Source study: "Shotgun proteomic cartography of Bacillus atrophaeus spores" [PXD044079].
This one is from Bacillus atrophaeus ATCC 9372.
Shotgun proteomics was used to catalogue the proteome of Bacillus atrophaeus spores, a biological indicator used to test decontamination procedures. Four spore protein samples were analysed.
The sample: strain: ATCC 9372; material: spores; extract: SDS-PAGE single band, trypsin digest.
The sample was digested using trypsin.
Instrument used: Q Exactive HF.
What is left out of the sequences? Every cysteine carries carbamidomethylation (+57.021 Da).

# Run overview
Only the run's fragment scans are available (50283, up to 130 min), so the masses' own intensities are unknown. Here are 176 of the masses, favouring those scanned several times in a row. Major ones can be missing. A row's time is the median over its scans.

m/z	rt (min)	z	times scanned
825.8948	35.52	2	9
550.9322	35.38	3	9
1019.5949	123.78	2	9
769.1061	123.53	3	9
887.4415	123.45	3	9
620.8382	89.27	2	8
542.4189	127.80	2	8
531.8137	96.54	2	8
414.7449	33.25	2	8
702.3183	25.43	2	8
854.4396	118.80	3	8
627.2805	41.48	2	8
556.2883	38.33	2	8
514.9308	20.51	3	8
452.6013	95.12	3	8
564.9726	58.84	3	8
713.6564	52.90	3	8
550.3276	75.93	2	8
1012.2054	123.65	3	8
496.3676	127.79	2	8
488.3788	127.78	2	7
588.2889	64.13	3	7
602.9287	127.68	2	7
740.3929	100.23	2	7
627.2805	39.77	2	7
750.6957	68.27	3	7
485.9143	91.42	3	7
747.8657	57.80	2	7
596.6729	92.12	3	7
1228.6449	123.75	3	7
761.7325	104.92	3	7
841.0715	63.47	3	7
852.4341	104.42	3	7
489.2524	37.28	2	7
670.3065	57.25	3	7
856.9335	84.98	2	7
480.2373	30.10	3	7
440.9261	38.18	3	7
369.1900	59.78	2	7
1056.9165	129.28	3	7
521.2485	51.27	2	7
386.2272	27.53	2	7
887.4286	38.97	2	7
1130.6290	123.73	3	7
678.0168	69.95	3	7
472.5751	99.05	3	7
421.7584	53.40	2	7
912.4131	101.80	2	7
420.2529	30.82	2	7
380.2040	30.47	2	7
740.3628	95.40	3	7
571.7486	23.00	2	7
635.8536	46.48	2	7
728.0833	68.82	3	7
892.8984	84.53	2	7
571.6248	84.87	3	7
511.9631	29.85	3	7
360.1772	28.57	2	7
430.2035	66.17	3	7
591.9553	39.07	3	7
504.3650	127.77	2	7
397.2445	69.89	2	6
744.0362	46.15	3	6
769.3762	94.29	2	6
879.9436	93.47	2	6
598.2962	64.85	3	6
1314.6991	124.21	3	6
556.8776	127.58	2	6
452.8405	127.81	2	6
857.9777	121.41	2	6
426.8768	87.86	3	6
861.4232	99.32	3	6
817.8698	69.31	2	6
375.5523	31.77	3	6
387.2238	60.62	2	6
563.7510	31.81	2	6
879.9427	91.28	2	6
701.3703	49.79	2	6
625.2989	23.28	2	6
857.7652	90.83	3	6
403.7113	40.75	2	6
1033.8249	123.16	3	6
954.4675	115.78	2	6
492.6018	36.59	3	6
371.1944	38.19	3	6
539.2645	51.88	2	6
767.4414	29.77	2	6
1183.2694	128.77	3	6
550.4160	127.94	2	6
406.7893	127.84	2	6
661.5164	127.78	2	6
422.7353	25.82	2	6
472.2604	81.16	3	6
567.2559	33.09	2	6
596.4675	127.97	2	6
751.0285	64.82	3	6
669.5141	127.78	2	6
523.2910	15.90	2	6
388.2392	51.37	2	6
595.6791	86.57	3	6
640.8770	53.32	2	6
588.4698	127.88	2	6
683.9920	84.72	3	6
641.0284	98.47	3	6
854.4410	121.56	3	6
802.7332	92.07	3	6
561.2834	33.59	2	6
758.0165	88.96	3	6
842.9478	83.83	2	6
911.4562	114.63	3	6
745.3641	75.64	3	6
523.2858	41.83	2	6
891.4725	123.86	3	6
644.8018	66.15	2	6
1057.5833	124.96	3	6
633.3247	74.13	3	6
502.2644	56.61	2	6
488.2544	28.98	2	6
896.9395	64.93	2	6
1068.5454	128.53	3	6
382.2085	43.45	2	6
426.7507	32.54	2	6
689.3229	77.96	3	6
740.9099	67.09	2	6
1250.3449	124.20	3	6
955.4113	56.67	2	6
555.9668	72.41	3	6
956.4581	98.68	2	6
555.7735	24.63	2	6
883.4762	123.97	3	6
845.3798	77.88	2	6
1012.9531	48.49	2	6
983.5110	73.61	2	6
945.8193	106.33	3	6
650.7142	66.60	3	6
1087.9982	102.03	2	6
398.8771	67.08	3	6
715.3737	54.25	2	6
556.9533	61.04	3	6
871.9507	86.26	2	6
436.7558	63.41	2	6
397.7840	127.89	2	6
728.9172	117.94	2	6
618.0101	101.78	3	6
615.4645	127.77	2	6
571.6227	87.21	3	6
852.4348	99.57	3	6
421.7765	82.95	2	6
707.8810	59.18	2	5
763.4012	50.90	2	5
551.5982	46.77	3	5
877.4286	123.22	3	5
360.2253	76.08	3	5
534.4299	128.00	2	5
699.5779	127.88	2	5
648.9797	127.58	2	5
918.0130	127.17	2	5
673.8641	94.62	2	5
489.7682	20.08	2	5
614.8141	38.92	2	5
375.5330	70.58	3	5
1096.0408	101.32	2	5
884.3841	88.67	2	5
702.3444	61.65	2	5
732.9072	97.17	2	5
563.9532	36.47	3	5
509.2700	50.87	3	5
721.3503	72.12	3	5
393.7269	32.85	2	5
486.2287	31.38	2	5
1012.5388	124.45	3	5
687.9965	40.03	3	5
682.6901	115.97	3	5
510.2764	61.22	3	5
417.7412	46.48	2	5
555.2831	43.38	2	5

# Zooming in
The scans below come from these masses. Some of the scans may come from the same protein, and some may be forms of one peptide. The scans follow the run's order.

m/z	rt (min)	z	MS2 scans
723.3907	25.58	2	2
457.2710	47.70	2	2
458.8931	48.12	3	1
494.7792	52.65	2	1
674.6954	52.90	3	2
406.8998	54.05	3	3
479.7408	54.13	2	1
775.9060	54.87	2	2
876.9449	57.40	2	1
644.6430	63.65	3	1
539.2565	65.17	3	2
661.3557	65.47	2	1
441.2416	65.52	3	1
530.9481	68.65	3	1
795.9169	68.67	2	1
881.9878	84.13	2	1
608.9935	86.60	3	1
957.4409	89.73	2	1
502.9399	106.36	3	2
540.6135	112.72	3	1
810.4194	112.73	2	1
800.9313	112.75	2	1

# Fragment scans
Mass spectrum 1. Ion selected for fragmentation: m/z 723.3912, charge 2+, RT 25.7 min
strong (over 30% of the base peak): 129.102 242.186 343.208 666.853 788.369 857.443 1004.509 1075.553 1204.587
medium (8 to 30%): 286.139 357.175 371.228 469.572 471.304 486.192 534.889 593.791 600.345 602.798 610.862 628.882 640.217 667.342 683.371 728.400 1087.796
Proposed peptide: LKEAFEQEKPAR - 99%
Ions assigned:
242.186: b2
343.208: y3
371.228: b3
471.304: y4
593.791: y10-H2O^2
600.345: y5
602.798: y10^2
666.853: y11^2
728.400: y6
857.443: y7
1004.509: y8
1075.553: y9
1204.587: y10

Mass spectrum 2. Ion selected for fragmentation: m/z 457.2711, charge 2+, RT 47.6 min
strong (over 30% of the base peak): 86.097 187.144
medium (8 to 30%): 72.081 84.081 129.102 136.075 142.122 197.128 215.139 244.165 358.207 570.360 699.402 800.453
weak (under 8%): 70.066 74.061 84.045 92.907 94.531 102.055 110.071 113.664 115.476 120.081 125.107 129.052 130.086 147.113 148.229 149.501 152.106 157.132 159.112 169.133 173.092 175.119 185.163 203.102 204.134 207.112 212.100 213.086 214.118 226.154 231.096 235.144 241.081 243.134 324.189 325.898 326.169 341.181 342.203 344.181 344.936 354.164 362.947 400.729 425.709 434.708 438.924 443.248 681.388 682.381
Proposed peptide: LTELVNPK - 99%
Ions assigned:
70.066: imm(P)
72.081: imm(V)
74.061: imm(T)
84.045: imm(E-H2O)
84.081: imm(K-NH3)
86.097: imm(L/I)
102.055: imm(E)
129.102: y1-H2O
130.086: y1-NH3
147.113: y1
187.144: a2
197.128: b2-H2O
203.102: TE-CO internal
212.100: NP internal
213.086: TE-H2O internal
214.118: VN internal
215.139: b2
226.154: y2-H2O
231.096: TE internal
243.134: EL internal
244.165: y2
324.189: ELV-H2O internal
326.169: b3-H2O
341.181: y3-NH3
342.203: ELV internal
344.181: b3
358.207: y3
400.729: y7^2
443.248: TELV internal
570.360: y5
681.388: y6-H2O
682.381: y6-NH3
699.402: y6
800.453: y7

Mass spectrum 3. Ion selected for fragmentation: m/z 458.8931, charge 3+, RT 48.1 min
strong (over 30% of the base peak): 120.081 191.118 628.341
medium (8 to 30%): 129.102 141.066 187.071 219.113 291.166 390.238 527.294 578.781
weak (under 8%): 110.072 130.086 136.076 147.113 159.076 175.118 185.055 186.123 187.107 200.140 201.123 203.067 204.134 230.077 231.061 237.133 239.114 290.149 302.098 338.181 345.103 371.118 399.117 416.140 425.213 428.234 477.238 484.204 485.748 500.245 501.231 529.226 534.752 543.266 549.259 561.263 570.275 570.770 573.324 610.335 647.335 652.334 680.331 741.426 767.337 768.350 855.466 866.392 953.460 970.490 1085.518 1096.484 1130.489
Proposed peptide: AFADDNITHVSGK - 99%
Ions assigned:
110.072: imm(H)
120.081: imm(F)
129.102: y1-H2O
130.086: y1-NH3
147.113: y1
159.076: AD-CO internal
186.123: y2-H2O
187.071: AD internal
187.107: y2-NH3
191.118: a2
203.067: DD-CO internal
204.134: y2
219.113: b2
230.077: DN internal
231.061: DD internal
237.133: HV internal
239.114: TH internal
290.149: b3
291.166: y3
302.098: ADD internal
338.181: THV internal
345.103: DDN internal
390.238: y4
416.140: ADDN internal
425.213: THVS internal
428.234: y8^2
477.238: y9-NH3^2
485.748: y9^2
527.294: y5
534.752: y10-NH3^2
543.266: y10^2
570.275: y11-NH3^2
578.781: y11^2
610.335: y6-H2O
628.341: y6
741.426: y7
855.466: y8
953.460: y9-NH3
970.490: y9
1085.518: y10

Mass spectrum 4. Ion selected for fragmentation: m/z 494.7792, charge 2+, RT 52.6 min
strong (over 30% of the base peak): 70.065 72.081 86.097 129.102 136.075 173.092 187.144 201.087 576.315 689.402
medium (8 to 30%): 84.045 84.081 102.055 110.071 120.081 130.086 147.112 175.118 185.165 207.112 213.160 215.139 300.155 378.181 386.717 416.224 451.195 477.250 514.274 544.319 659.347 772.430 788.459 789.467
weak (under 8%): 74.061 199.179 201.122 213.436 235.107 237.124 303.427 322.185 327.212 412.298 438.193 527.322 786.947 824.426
Proposed peptide: AEVIVVCAK - 99%
Ions assigned:
72.081: imm(V)
84.045: imm(E-H2O)
84.081: imm(K-NH3)
86.097: imm(L/I)
102.055: imm(E)
129.102: y1-H2O
130.086: y1-NH3
147.112: y1
173.092: a2
185.165: VI-CO internal
201.087: b2
201.122: y2-NH3
213.160: VI internal
300.155: b3
378.181: y3
477.250: y4
576.315: y5
689.402: y6
788.459: y7
824.426: b8-H2O

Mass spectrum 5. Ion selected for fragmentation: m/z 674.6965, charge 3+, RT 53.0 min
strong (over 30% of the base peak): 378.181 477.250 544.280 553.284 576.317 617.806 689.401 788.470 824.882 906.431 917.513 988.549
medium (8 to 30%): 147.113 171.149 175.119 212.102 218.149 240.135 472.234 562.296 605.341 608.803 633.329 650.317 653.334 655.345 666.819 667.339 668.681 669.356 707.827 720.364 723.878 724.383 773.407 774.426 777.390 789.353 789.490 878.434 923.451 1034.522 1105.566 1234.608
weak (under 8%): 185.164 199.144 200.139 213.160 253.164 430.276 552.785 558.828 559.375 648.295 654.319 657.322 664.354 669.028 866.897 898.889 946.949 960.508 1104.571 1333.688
Compared with scan 4, the neutral mass is about 1033.52 Da heavier. Shared peaks include that scan's y1, y3, y4, y5, y6 and y7. Shifted by that mass: scan 4's b2 to 1234.608 (b11 here), b3 to 1333.688 (b12 here).
Proposed peptide: IREYASGEKAEVIVVCAK - 99%
Ions assigned:
147.113: y1
171.149: VV-CO internal
185.164: VI-CO internal
199.144: VV internal
200.139: y2-H2O
213.160: VI internal
218.149: y2
253.164: b2-NH3
378.181: y3
477.250: y4
544.280: b4-H2O
553.284: b10^2
558.828: y10^2
562.296: b4
576.317: y5
605.341: a5
608.803: b11-H2O^2
617.806: b11^2
633.329: b5
667.339: b12^2
668.681: prec-H2O^3
689.401: y6
720.364: b6
723.878: b13^2
724.383: b13^2 iso1
773.407: b14^2
777.390: b7
788.470: y7
878.434: a8
906.431: b8
917.513: y8
988.549: y9
1034.522: b9
1105.566: b10
1234.608: b11
1333.688: b12

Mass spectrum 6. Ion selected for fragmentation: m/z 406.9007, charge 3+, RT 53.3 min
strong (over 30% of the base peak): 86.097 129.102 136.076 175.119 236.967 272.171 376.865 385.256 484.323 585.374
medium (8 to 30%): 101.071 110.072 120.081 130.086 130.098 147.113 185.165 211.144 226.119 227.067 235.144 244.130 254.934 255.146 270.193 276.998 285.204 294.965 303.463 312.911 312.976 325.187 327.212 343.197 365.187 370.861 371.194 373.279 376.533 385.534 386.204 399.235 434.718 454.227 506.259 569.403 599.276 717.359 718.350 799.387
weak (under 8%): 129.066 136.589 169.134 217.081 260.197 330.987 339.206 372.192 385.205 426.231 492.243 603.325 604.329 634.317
Proposed peptide: DKVYQTVIPR - 99%
Ions assigned:
86.097: imm(L/I)
101.071: imm(Q)
136.076: imm(Y)
136.589: y2^2
175.119: y1
211.144: IP internal
226.119: b2-H2O
244.130: b2
255.146: y2-NH3
272.171: y2
325.187: b3-H2O
343.197: b3
385.256: y3
484.323: y4
492.243: VYQT internal
506.259: b4
585.374: y5
634.317: b5
717.359: b6-H2O

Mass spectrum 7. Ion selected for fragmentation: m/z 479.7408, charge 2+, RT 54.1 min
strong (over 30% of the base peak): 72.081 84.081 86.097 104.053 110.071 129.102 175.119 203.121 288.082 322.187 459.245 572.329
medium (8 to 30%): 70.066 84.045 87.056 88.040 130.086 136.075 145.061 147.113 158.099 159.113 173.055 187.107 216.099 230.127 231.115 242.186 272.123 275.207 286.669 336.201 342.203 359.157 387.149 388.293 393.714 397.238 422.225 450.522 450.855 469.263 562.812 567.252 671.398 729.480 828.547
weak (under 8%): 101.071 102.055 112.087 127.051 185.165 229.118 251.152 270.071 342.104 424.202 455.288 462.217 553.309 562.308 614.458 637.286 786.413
Proposed peptide: DGDVIHFR - 99%
Ions assigned:
72.081: imm(V)
86.097: imm(L/I)
88.040: a1
110.071: imm(H)
112.087: imm(R-NH3)
145.061: a2
173.055: b2
175.119: y1
251.152: IH internal
270.071: b3-H2O
272.123: GDV internal
286.669: y4^2
288.082: b3
322.187: y2
336.201: y5^2
359.157: a4
387.149: b4
393.714: y6^2
422.225: y7^2
459.245: y3
572.329: y4
637.286: b6
671.398: y5
786.413: y6

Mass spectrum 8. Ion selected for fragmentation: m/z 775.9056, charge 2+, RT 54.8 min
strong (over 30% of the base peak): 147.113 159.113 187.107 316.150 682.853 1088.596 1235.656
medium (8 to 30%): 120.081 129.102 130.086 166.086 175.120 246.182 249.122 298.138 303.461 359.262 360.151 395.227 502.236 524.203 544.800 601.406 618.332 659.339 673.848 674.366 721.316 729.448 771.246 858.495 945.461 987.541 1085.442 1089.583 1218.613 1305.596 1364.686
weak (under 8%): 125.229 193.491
Proposed peptide: SVEFTEEQNKLVK - 99%
Ions assigned:
120.081: imm(F)
129.102: y1-H2O
130.086: y1-NH3
147.113: y1
159.113: a2
187.107: b2
246.182: y2
249.122: FT internal
298.138: b3-H2O
316.150: b3
359.262: y3
544.800: y9^2
601.406: y5
618.332: y10^2
673.848: y11-H2O^2
682.853: y11^2
729.448: y6
858.495: y7
987.541: y8
1088.596: y9
1218.613: y10-NH3
1235.656: y10
1364.686: y11

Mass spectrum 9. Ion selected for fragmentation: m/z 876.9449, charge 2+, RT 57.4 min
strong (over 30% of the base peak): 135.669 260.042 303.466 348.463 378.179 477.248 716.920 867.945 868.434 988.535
Relative to scan 5, this peptide measures about 269.19 Da lighter. Shared peaks include scan 5's y3, y4 and y9.
Proposed peptide: EYASGEKAEVIVVCAK - 60%; alternatively another sequence or form - 40%
Ions assigned:
378.179: y3
477.248: y4
867.945: prec-H2O^2
868.434: prec-NH3^2
988.535: y9

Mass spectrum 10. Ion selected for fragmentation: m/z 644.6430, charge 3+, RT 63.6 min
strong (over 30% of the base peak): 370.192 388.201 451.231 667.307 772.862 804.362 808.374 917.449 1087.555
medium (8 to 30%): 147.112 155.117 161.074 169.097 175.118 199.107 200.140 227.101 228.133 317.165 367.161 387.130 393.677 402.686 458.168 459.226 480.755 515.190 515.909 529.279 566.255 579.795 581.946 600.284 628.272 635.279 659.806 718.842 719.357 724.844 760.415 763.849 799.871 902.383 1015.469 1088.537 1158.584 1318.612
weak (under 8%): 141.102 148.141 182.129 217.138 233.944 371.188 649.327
Proposed peptide: GMKAPECAGIIHTDFER - 99%
Ions assigned:
141.102: AP-CO internal
161.074: a2
169.097: AP internal
175.118: y1
199.107: PE-CO internal
200.140: KA internal
227.101: PE internal
317.165: b3
370.192: b4-H2O
387.130: PEC internal
388.201: b4
393.677: y6-H2O^2
402.686: y6^2
451.231: y3
458.168: APEC internal
459.226: y7^2
515.190: PECAG internal
566.255: y4
579.795: y10^2
628.272: PECAGI internal
659.806: y11^2
667.307: y5
763.849: y13-H2O^2
772.862: y13^2
799.871: y14-NH3^2
804.362: y6
808.374: y14^2
902.383: b9
917.449: y7
1015.469: b10
1087.555: y9
1158.584: y10
1318.612: y11

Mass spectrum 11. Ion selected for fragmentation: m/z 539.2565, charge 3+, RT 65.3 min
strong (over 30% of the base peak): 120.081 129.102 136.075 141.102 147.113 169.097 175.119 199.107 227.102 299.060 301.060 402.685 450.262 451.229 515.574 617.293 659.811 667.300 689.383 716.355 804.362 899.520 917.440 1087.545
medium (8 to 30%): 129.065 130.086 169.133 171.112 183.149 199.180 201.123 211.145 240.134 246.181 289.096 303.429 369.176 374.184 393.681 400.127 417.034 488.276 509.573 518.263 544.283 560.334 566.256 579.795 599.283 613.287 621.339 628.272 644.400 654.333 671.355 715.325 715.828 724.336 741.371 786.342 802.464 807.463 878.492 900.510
Against scan 10, the neutral mass is about 316.16 Da lighter. Shared peaks include scan 10's y4, y5, y6, y6^2, y7, y9, y10^2 and y11^2.
Proposed peptide: APECAGIIHTDFER - 99%
Ions assigned:
120.081: imm(F)
141.102: a2
169.097: b2
175.119: y1
289.096: CAG internal
393.681: y6-H2O^2
402.685: y6^2
451.229: y3
515.574: y13^3
544.283: y9^2
566.256: y4
579.795: y10^2
628.272: PECAGI internal
659.811: y11^2
667.300: y5
715.325: y12-H2O^2
715.828: y12-NH3^2
724.336: y12^2
786.342: y6-H2O
804.362: y6
917.440: y7
1087.545: y9

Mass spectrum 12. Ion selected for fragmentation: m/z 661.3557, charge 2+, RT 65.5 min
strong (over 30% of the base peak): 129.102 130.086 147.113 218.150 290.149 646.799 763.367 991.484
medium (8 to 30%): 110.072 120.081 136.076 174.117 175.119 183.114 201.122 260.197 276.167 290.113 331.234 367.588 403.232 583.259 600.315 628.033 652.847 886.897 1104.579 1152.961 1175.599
Proposed peptide: SRGAEVYLDLAK - 90%
Ions assigned:
129.102: y1-H2O
130.086: y1-NH3
136.076: imm(Y)
147.113: y1
201.122: y2-NH3
218.150: y2
331.234: y3
600.315: b6
652.847: prec-NH3^2
763.367: b7
991.484: b9
1104.579: b10
1175.599: b11

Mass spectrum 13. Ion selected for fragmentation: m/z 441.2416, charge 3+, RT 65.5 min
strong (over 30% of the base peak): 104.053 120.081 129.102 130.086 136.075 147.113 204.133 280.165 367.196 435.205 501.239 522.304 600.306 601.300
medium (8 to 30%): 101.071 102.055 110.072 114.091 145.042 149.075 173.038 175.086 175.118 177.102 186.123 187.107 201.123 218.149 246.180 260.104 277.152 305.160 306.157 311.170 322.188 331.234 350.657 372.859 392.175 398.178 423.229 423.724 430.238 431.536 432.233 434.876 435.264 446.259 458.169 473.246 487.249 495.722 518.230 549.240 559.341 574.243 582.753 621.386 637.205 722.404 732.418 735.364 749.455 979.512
Same neutral mass as scan 12, at another charge and at about the same time. The peaks in common include that scan's b6, y1, y2 and y3.
Proposed peptide: SRGAEVYLDLAK - 99%
Ions assigned:
102.055: imm(E)
129.102: y1-H2O
130.086: y1-NH3
136.075: imm(Y)
147.113: y1
201.123: y2-NH3
218.149: y2
331.234: y3
446.259: y4
473.246: a5
501.239: b5
559.341: y5
600.306: b6
722.404: y6

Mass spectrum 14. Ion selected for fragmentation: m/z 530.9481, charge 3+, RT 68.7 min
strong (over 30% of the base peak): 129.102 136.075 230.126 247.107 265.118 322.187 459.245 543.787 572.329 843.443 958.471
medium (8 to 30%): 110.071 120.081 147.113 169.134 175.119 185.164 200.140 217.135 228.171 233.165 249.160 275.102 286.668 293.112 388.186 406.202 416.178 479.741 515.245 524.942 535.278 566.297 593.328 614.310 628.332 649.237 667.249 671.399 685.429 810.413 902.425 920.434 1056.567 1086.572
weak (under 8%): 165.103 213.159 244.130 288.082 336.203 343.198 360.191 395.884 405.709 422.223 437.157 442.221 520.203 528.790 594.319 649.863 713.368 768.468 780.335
Against scan 7, the neutral mass is about 632.36 Da heavier. Recurring here: that scan's y1, y2, y3, y4, y4^2, y5, y5^2 and y7^2. Moved by the same mass: scan 7's b3 to 920.434 (b8 here).
Proposed peptide: EYIVKDGDVIHFR - 99%
Ions assigned:
110.071: imm(H)
120.081: imm(F)
136.075: imm(Y)
175.119: y1
185.164: IV-CO internal
213.159: IV internal
228.171: VK internal
230.126: y3^2
244.130: KD internal
265.118: a2
275.102: b2-H2O
286.668: y4^2
288.082: DGD internal
293.112: b2
322.187: y2
336.203: y5^2
343.198: VKD internal
388.186: b3-H2O
395.884: y10^3
406.202: b3
416.178: KDGD internal
422.223: y7^2
442.221: y3-NH3
459.245: y3
479.741: y8^2
524.942: prec-H2O^3
535.278: y9-NH3^2
543.787: y9^2
572.329: y4
593.328: y10^2
649.863: y11^2
671.399: y5
843.443: y7
902.425: b8-H2O
920.434: b8
958.471: y8
1086.572: y9

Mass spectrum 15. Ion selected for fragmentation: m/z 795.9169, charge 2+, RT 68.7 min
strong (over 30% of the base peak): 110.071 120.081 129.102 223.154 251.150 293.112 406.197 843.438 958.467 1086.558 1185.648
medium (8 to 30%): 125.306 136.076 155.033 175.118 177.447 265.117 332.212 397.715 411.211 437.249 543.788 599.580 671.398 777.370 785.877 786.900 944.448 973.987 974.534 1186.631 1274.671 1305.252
The same neutral mass as scan 14, at another charge and at about the same time. Shared peaks include that scan's b2, b3, y1, y5, y7, y8, y9 and y9^2.
Proposed peptide: EYIVKDGDVIHFR - 99%
Ions assigned:
110.071: imm(H)
120.081: imm(F)
136.076: imm(Y)
175.118: y1
223.154: IH-CO internal
251.150: IH internal
265.117: a2
293.112: b2
406.197: b3
543.788: y9^2
671.398: y5
786.900: prec-H2O^2
843.438: y7
958.467: y8
1086.558: y9
1185.648: y10

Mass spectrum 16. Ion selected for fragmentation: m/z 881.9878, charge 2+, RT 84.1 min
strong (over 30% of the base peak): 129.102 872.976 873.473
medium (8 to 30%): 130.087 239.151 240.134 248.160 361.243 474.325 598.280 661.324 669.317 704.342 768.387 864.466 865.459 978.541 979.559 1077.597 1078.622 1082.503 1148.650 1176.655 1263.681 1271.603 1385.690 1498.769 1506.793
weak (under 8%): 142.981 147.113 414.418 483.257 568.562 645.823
Proposed peptide: QKDKDAVIEFDILTK - 90%
Ions assigned:
129.102: y1-H2O
130.087: y1-NH3
147.113: y1
239.151: b2-H2O
240.134: b2-NH3
248.160: y2
361.243: y3
474.325: y4
483.257: b4-NH3
598.280: b5-NH3
669.317: b6-NH3
768.387: b7-NH3
865.459: y7
872.976: prec-H2O^2
873.473: prec-NH3^2
978.541: y8
1077.597: y9
1148.650: y10
1263.681: y11
1271.603: b11-H2O
1385.690: b12-NH3
1498.769: b13-NH3
1506.793: y13

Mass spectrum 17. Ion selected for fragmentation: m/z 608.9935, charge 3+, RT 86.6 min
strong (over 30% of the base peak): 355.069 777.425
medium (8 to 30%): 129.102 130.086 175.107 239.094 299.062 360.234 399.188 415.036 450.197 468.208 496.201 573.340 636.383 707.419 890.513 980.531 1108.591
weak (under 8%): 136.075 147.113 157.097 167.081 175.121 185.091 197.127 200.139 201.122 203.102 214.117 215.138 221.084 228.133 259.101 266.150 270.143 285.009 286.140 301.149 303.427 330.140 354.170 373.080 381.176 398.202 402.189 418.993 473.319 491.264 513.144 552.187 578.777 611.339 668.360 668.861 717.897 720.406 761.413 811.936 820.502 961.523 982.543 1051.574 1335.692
Proposed peptide: TTTSVNLGACLAYIGKR - 99%
Ions assigned:
136.075: imm(Y)
175.107: a2
175.121: y1
185.091: b2-H2O
203.102: b2
286.140: b3-H2O
301.149: SVN internal
360.234: y3
473.319: y4
611.339: y11^2
636.383: y5
668.360: y12^2
668.861: y12^2 iso1
707.419: y6
717.897: y13^2
761.413: y14^2
811.936: y15^2
820.502: y7
980.531: y8
1051.574: y9
1108.591: y10

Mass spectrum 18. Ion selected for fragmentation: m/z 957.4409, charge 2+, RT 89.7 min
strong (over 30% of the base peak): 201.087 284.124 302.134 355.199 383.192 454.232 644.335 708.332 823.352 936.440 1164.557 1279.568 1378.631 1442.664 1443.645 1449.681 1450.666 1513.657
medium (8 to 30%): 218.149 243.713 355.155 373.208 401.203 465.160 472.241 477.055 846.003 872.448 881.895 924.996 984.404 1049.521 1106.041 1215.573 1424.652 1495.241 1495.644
Proposed peptide: AETVAYDDLLDGGSM[Oxidation]AAAK - 99%
Ions assigned:
201.087: b2
218.149: y2
284.124: b3-H2O
302.134: b3
373.208: a4
383.192: b4-H2O
401.203: b4
454.232: b5-H2O
465.160: AYDD internal
472.241: b5
644.335: y8-CH4SO
708.332: y8
823.352: y9
872.448: y10-CH4SO
936.440: y10
1049.521: y11
1164.557: y12
1279.568: y13
1424.652: y14-H2O
1442.664: y14
1449.681: y15-CH4SO
1495.644: y15-H2O
1513.657: y15

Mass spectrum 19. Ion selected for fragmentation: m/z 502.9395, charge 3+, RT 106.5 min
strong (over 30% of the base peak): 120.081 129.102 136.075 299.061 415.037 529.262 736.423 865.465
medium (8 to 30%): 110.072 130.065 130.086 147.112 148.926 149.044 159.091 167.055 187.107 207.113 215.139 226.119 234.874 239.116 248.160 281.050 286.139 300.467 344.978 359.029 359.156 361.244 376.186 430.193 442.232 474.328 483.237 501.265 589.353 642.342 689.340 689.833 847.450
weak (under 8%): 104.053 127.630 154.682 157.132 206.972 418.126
Compared with scan 16, this peptide measures about 256.16 Da lighter. Shared peaks include scan 16's y1, y2, y3, y4 and y7.
Proposed peptide: DKDAVIEFDILTK - 99%
Ions assigned:
120.081: imm(F)
129.102: y1-H2O
130.086: y1-NH3
147.112: y1
215.139: LT internal
226.119: b2-H2O
248.160: y2
286.139: DAV internal
359.156: b3
361.244: y3
376.186: FDI internal
430.193: b4
474.328: y4
501.265: a5
529.262: b5
589.353: y5
642.342: b6
736.423: y6
847.450: y7-H2O
865.465: y7

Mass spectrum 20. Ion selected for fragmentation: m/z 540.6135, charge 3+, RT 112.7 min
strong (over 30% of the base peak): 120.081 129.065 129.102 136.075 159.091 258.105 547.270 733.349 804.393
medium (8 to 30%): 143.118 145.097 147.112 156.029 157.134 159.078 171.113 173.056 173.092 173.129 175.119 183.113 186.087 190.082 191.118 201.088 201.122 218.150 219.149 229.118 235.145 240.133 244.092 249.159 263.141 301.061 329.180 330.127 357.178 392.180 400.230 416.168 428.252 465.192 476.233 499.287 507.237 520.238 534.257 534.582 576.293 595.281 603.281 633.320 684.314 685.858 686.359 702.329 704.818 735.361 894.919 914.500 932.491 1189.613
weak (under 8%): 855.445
Proposed peptide: GAEVYLDLAKEVAANG - 99%
Ions assigned:
129.065: b2
136.075: imm(Y)
173.056: y2-NH3
190.082: y2
244.092: y3-NH3
258.105: b3
329.180: a4
357.178: b4
392.180: EVY internal
428.252: DLAK internal
520.238: b5
633.320: b6
855.445: y9-NH3
932.491: b9
1189.613: b11

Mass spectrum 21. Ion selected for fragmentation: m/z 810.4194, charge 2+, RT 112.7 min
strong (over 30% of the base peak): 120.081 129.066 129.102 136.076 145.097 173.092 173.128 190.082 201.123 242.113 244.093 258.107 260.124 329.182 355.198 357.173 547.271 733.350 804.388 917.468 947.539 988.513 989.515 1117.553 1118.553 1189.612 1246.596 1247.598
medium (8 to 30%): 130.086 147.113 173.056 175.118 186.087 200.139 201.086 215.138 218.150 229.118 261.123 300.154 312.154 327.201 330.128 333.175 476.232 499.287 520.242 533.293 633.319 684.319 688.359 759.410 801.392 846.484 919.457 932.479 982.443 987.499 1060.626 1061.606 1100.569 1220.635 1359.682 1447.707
The same neutral mass as scan 20, at another charge and at about the same time. Recurring here: that scan's b2, b3, b4, b5, b6, b9, b11 and y2.
Proposed peptide: GAEVYLDLAKEVAANG - 99%
Ions assigned:
129.066: b2
136.076: imm(Y)
173.056: y2-NH3
190.082: y2
244.093: y3-NH3
258.107: b3
261.123: y3
300.154: AEV internal
329.182: a4
357.173: b4
520.242: b5
633.319: b6
688.359: y7
759.410: y8
932.479: b9
987.499: y10
1189.612: b11

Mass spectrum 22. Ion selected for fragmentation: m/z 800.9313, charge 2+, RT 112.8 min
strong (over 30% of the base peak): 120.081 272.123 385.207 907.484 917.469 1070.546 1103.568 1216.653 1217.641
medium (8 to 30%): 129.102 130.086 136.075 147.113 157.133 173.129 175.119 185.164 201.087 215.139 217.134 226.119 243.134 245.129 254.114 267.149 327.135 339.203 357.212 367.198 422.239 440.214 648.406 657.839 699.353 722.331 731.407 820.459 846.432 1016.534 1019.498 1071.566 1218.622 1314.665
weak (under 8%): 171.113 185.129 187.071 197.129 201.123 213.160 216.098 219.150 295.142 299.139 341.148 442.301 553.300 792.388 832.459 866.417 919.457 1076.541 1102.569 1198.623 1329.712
Proposed peptide: EAAIISVADSVEAAVR - 99%
Ions assigned:
157.133: AI-CO internal
171.113: VA internal
173.129: IS-CO internal
175.119: y1
185.129: AI internal
201.087: b2
201.123: IS internal
254.114: b3-H2O
272.123: b3
357.212: a4
367.198: b4-H2O
385.207: b4
731.407: y7
846.432: y8
917.469: y9
1016.534: y10
1103.568: y11
1216.653: y12
Likely interfering peptide: ADTPFYSGDLLGFAK/2 at m/z 801.40, with y1 147.113, b2 187.071, y4 422.239, y6 648.406, y8 820.459, y9 907.484, y10 1070.546, y12 1314.665

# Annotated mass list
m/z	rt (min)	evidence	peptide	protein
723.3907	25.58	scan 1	LKEAFEQEKPAR	ychF
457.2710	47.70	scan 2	LTELVNPK	ychF
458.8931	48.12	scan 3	AFADDNITHVSGK	ychF
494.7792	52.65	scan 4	AEVIVVCAK	ychF
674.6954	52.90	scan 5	IREYASGEKAEVIVVCAK	ychF
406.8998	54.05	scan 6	DKVYQTVIPR	AAA domain-containing protein (A0ABN3ZGC7)
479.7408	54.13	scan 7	DGDVIHFR	ychF
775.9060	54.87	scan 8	SVEFTEEQNKLVK	ychF
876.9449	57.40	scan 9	EYASGEKAEVIVVCAK (uncertain)	ychF, if the peptide is right
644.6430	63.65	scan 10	GMKAPECAGIIHTDFER	ychF
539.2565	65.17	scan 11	APECAGIIHTDFER	ychF
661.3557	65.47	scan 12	SRGAEVYLDLAK	AAA domain-containing protein (A0ABN3ZGC7)
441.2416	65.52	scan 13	SRGAEVYLDLAK	AAA domain-containing protein (A0ABN3ZGC7)
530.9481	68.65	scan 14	EYIVKDGDVIHFR	ychF
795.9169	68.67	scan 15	EYIVKDGDVIHFR	ychF
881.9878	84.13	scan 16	QKDKDAVIEFDILTK	ychF
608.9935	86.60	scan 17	TTTSVNLGACLAYIGKR	AAA domain-containing protein (A0ABN3ZGC7)
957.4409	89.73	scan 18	AETVAYDDLLDGGSM[Oxidation]AAAK	ychF
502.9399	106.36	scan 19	DKDAVIEFDILTK	ychF
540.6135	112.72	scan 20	GAEVYLDLAKEVAANG	AAA domain-containing protein (A0ABN3ZGC7)
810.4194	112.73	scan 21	GAEVYLDLAKEVAANG	AAA domain-containing protein (A0ABN3ZGC7)
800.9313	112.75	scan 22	EAAIISVADSVEAAVR	Membrane associate hydrolase (A0ABM5LZ84)

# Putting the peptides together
- Scans 1, 2, 3, 4, 5, 7, 8, 10, 11, 14, 15, 16, 18 and 19: 13 peptides of Ribosome-binding ATPase YchF (ychF, A0ABN3ZF30). These scans cover residues 54-61, 106-118, 153-192, 225-242, 301-317, 322-340 and 351-363 of its 366 residues. Scan 9 may belong here too.
- Scans 6, 12, 13, 17, 20 and 21: 4 peptides of AAA domain-containing protein (BATR1942_18565, A0ABN3ZGC7). These scans cover residues 17-33, 206-215 and 236-253 of its 253 residues.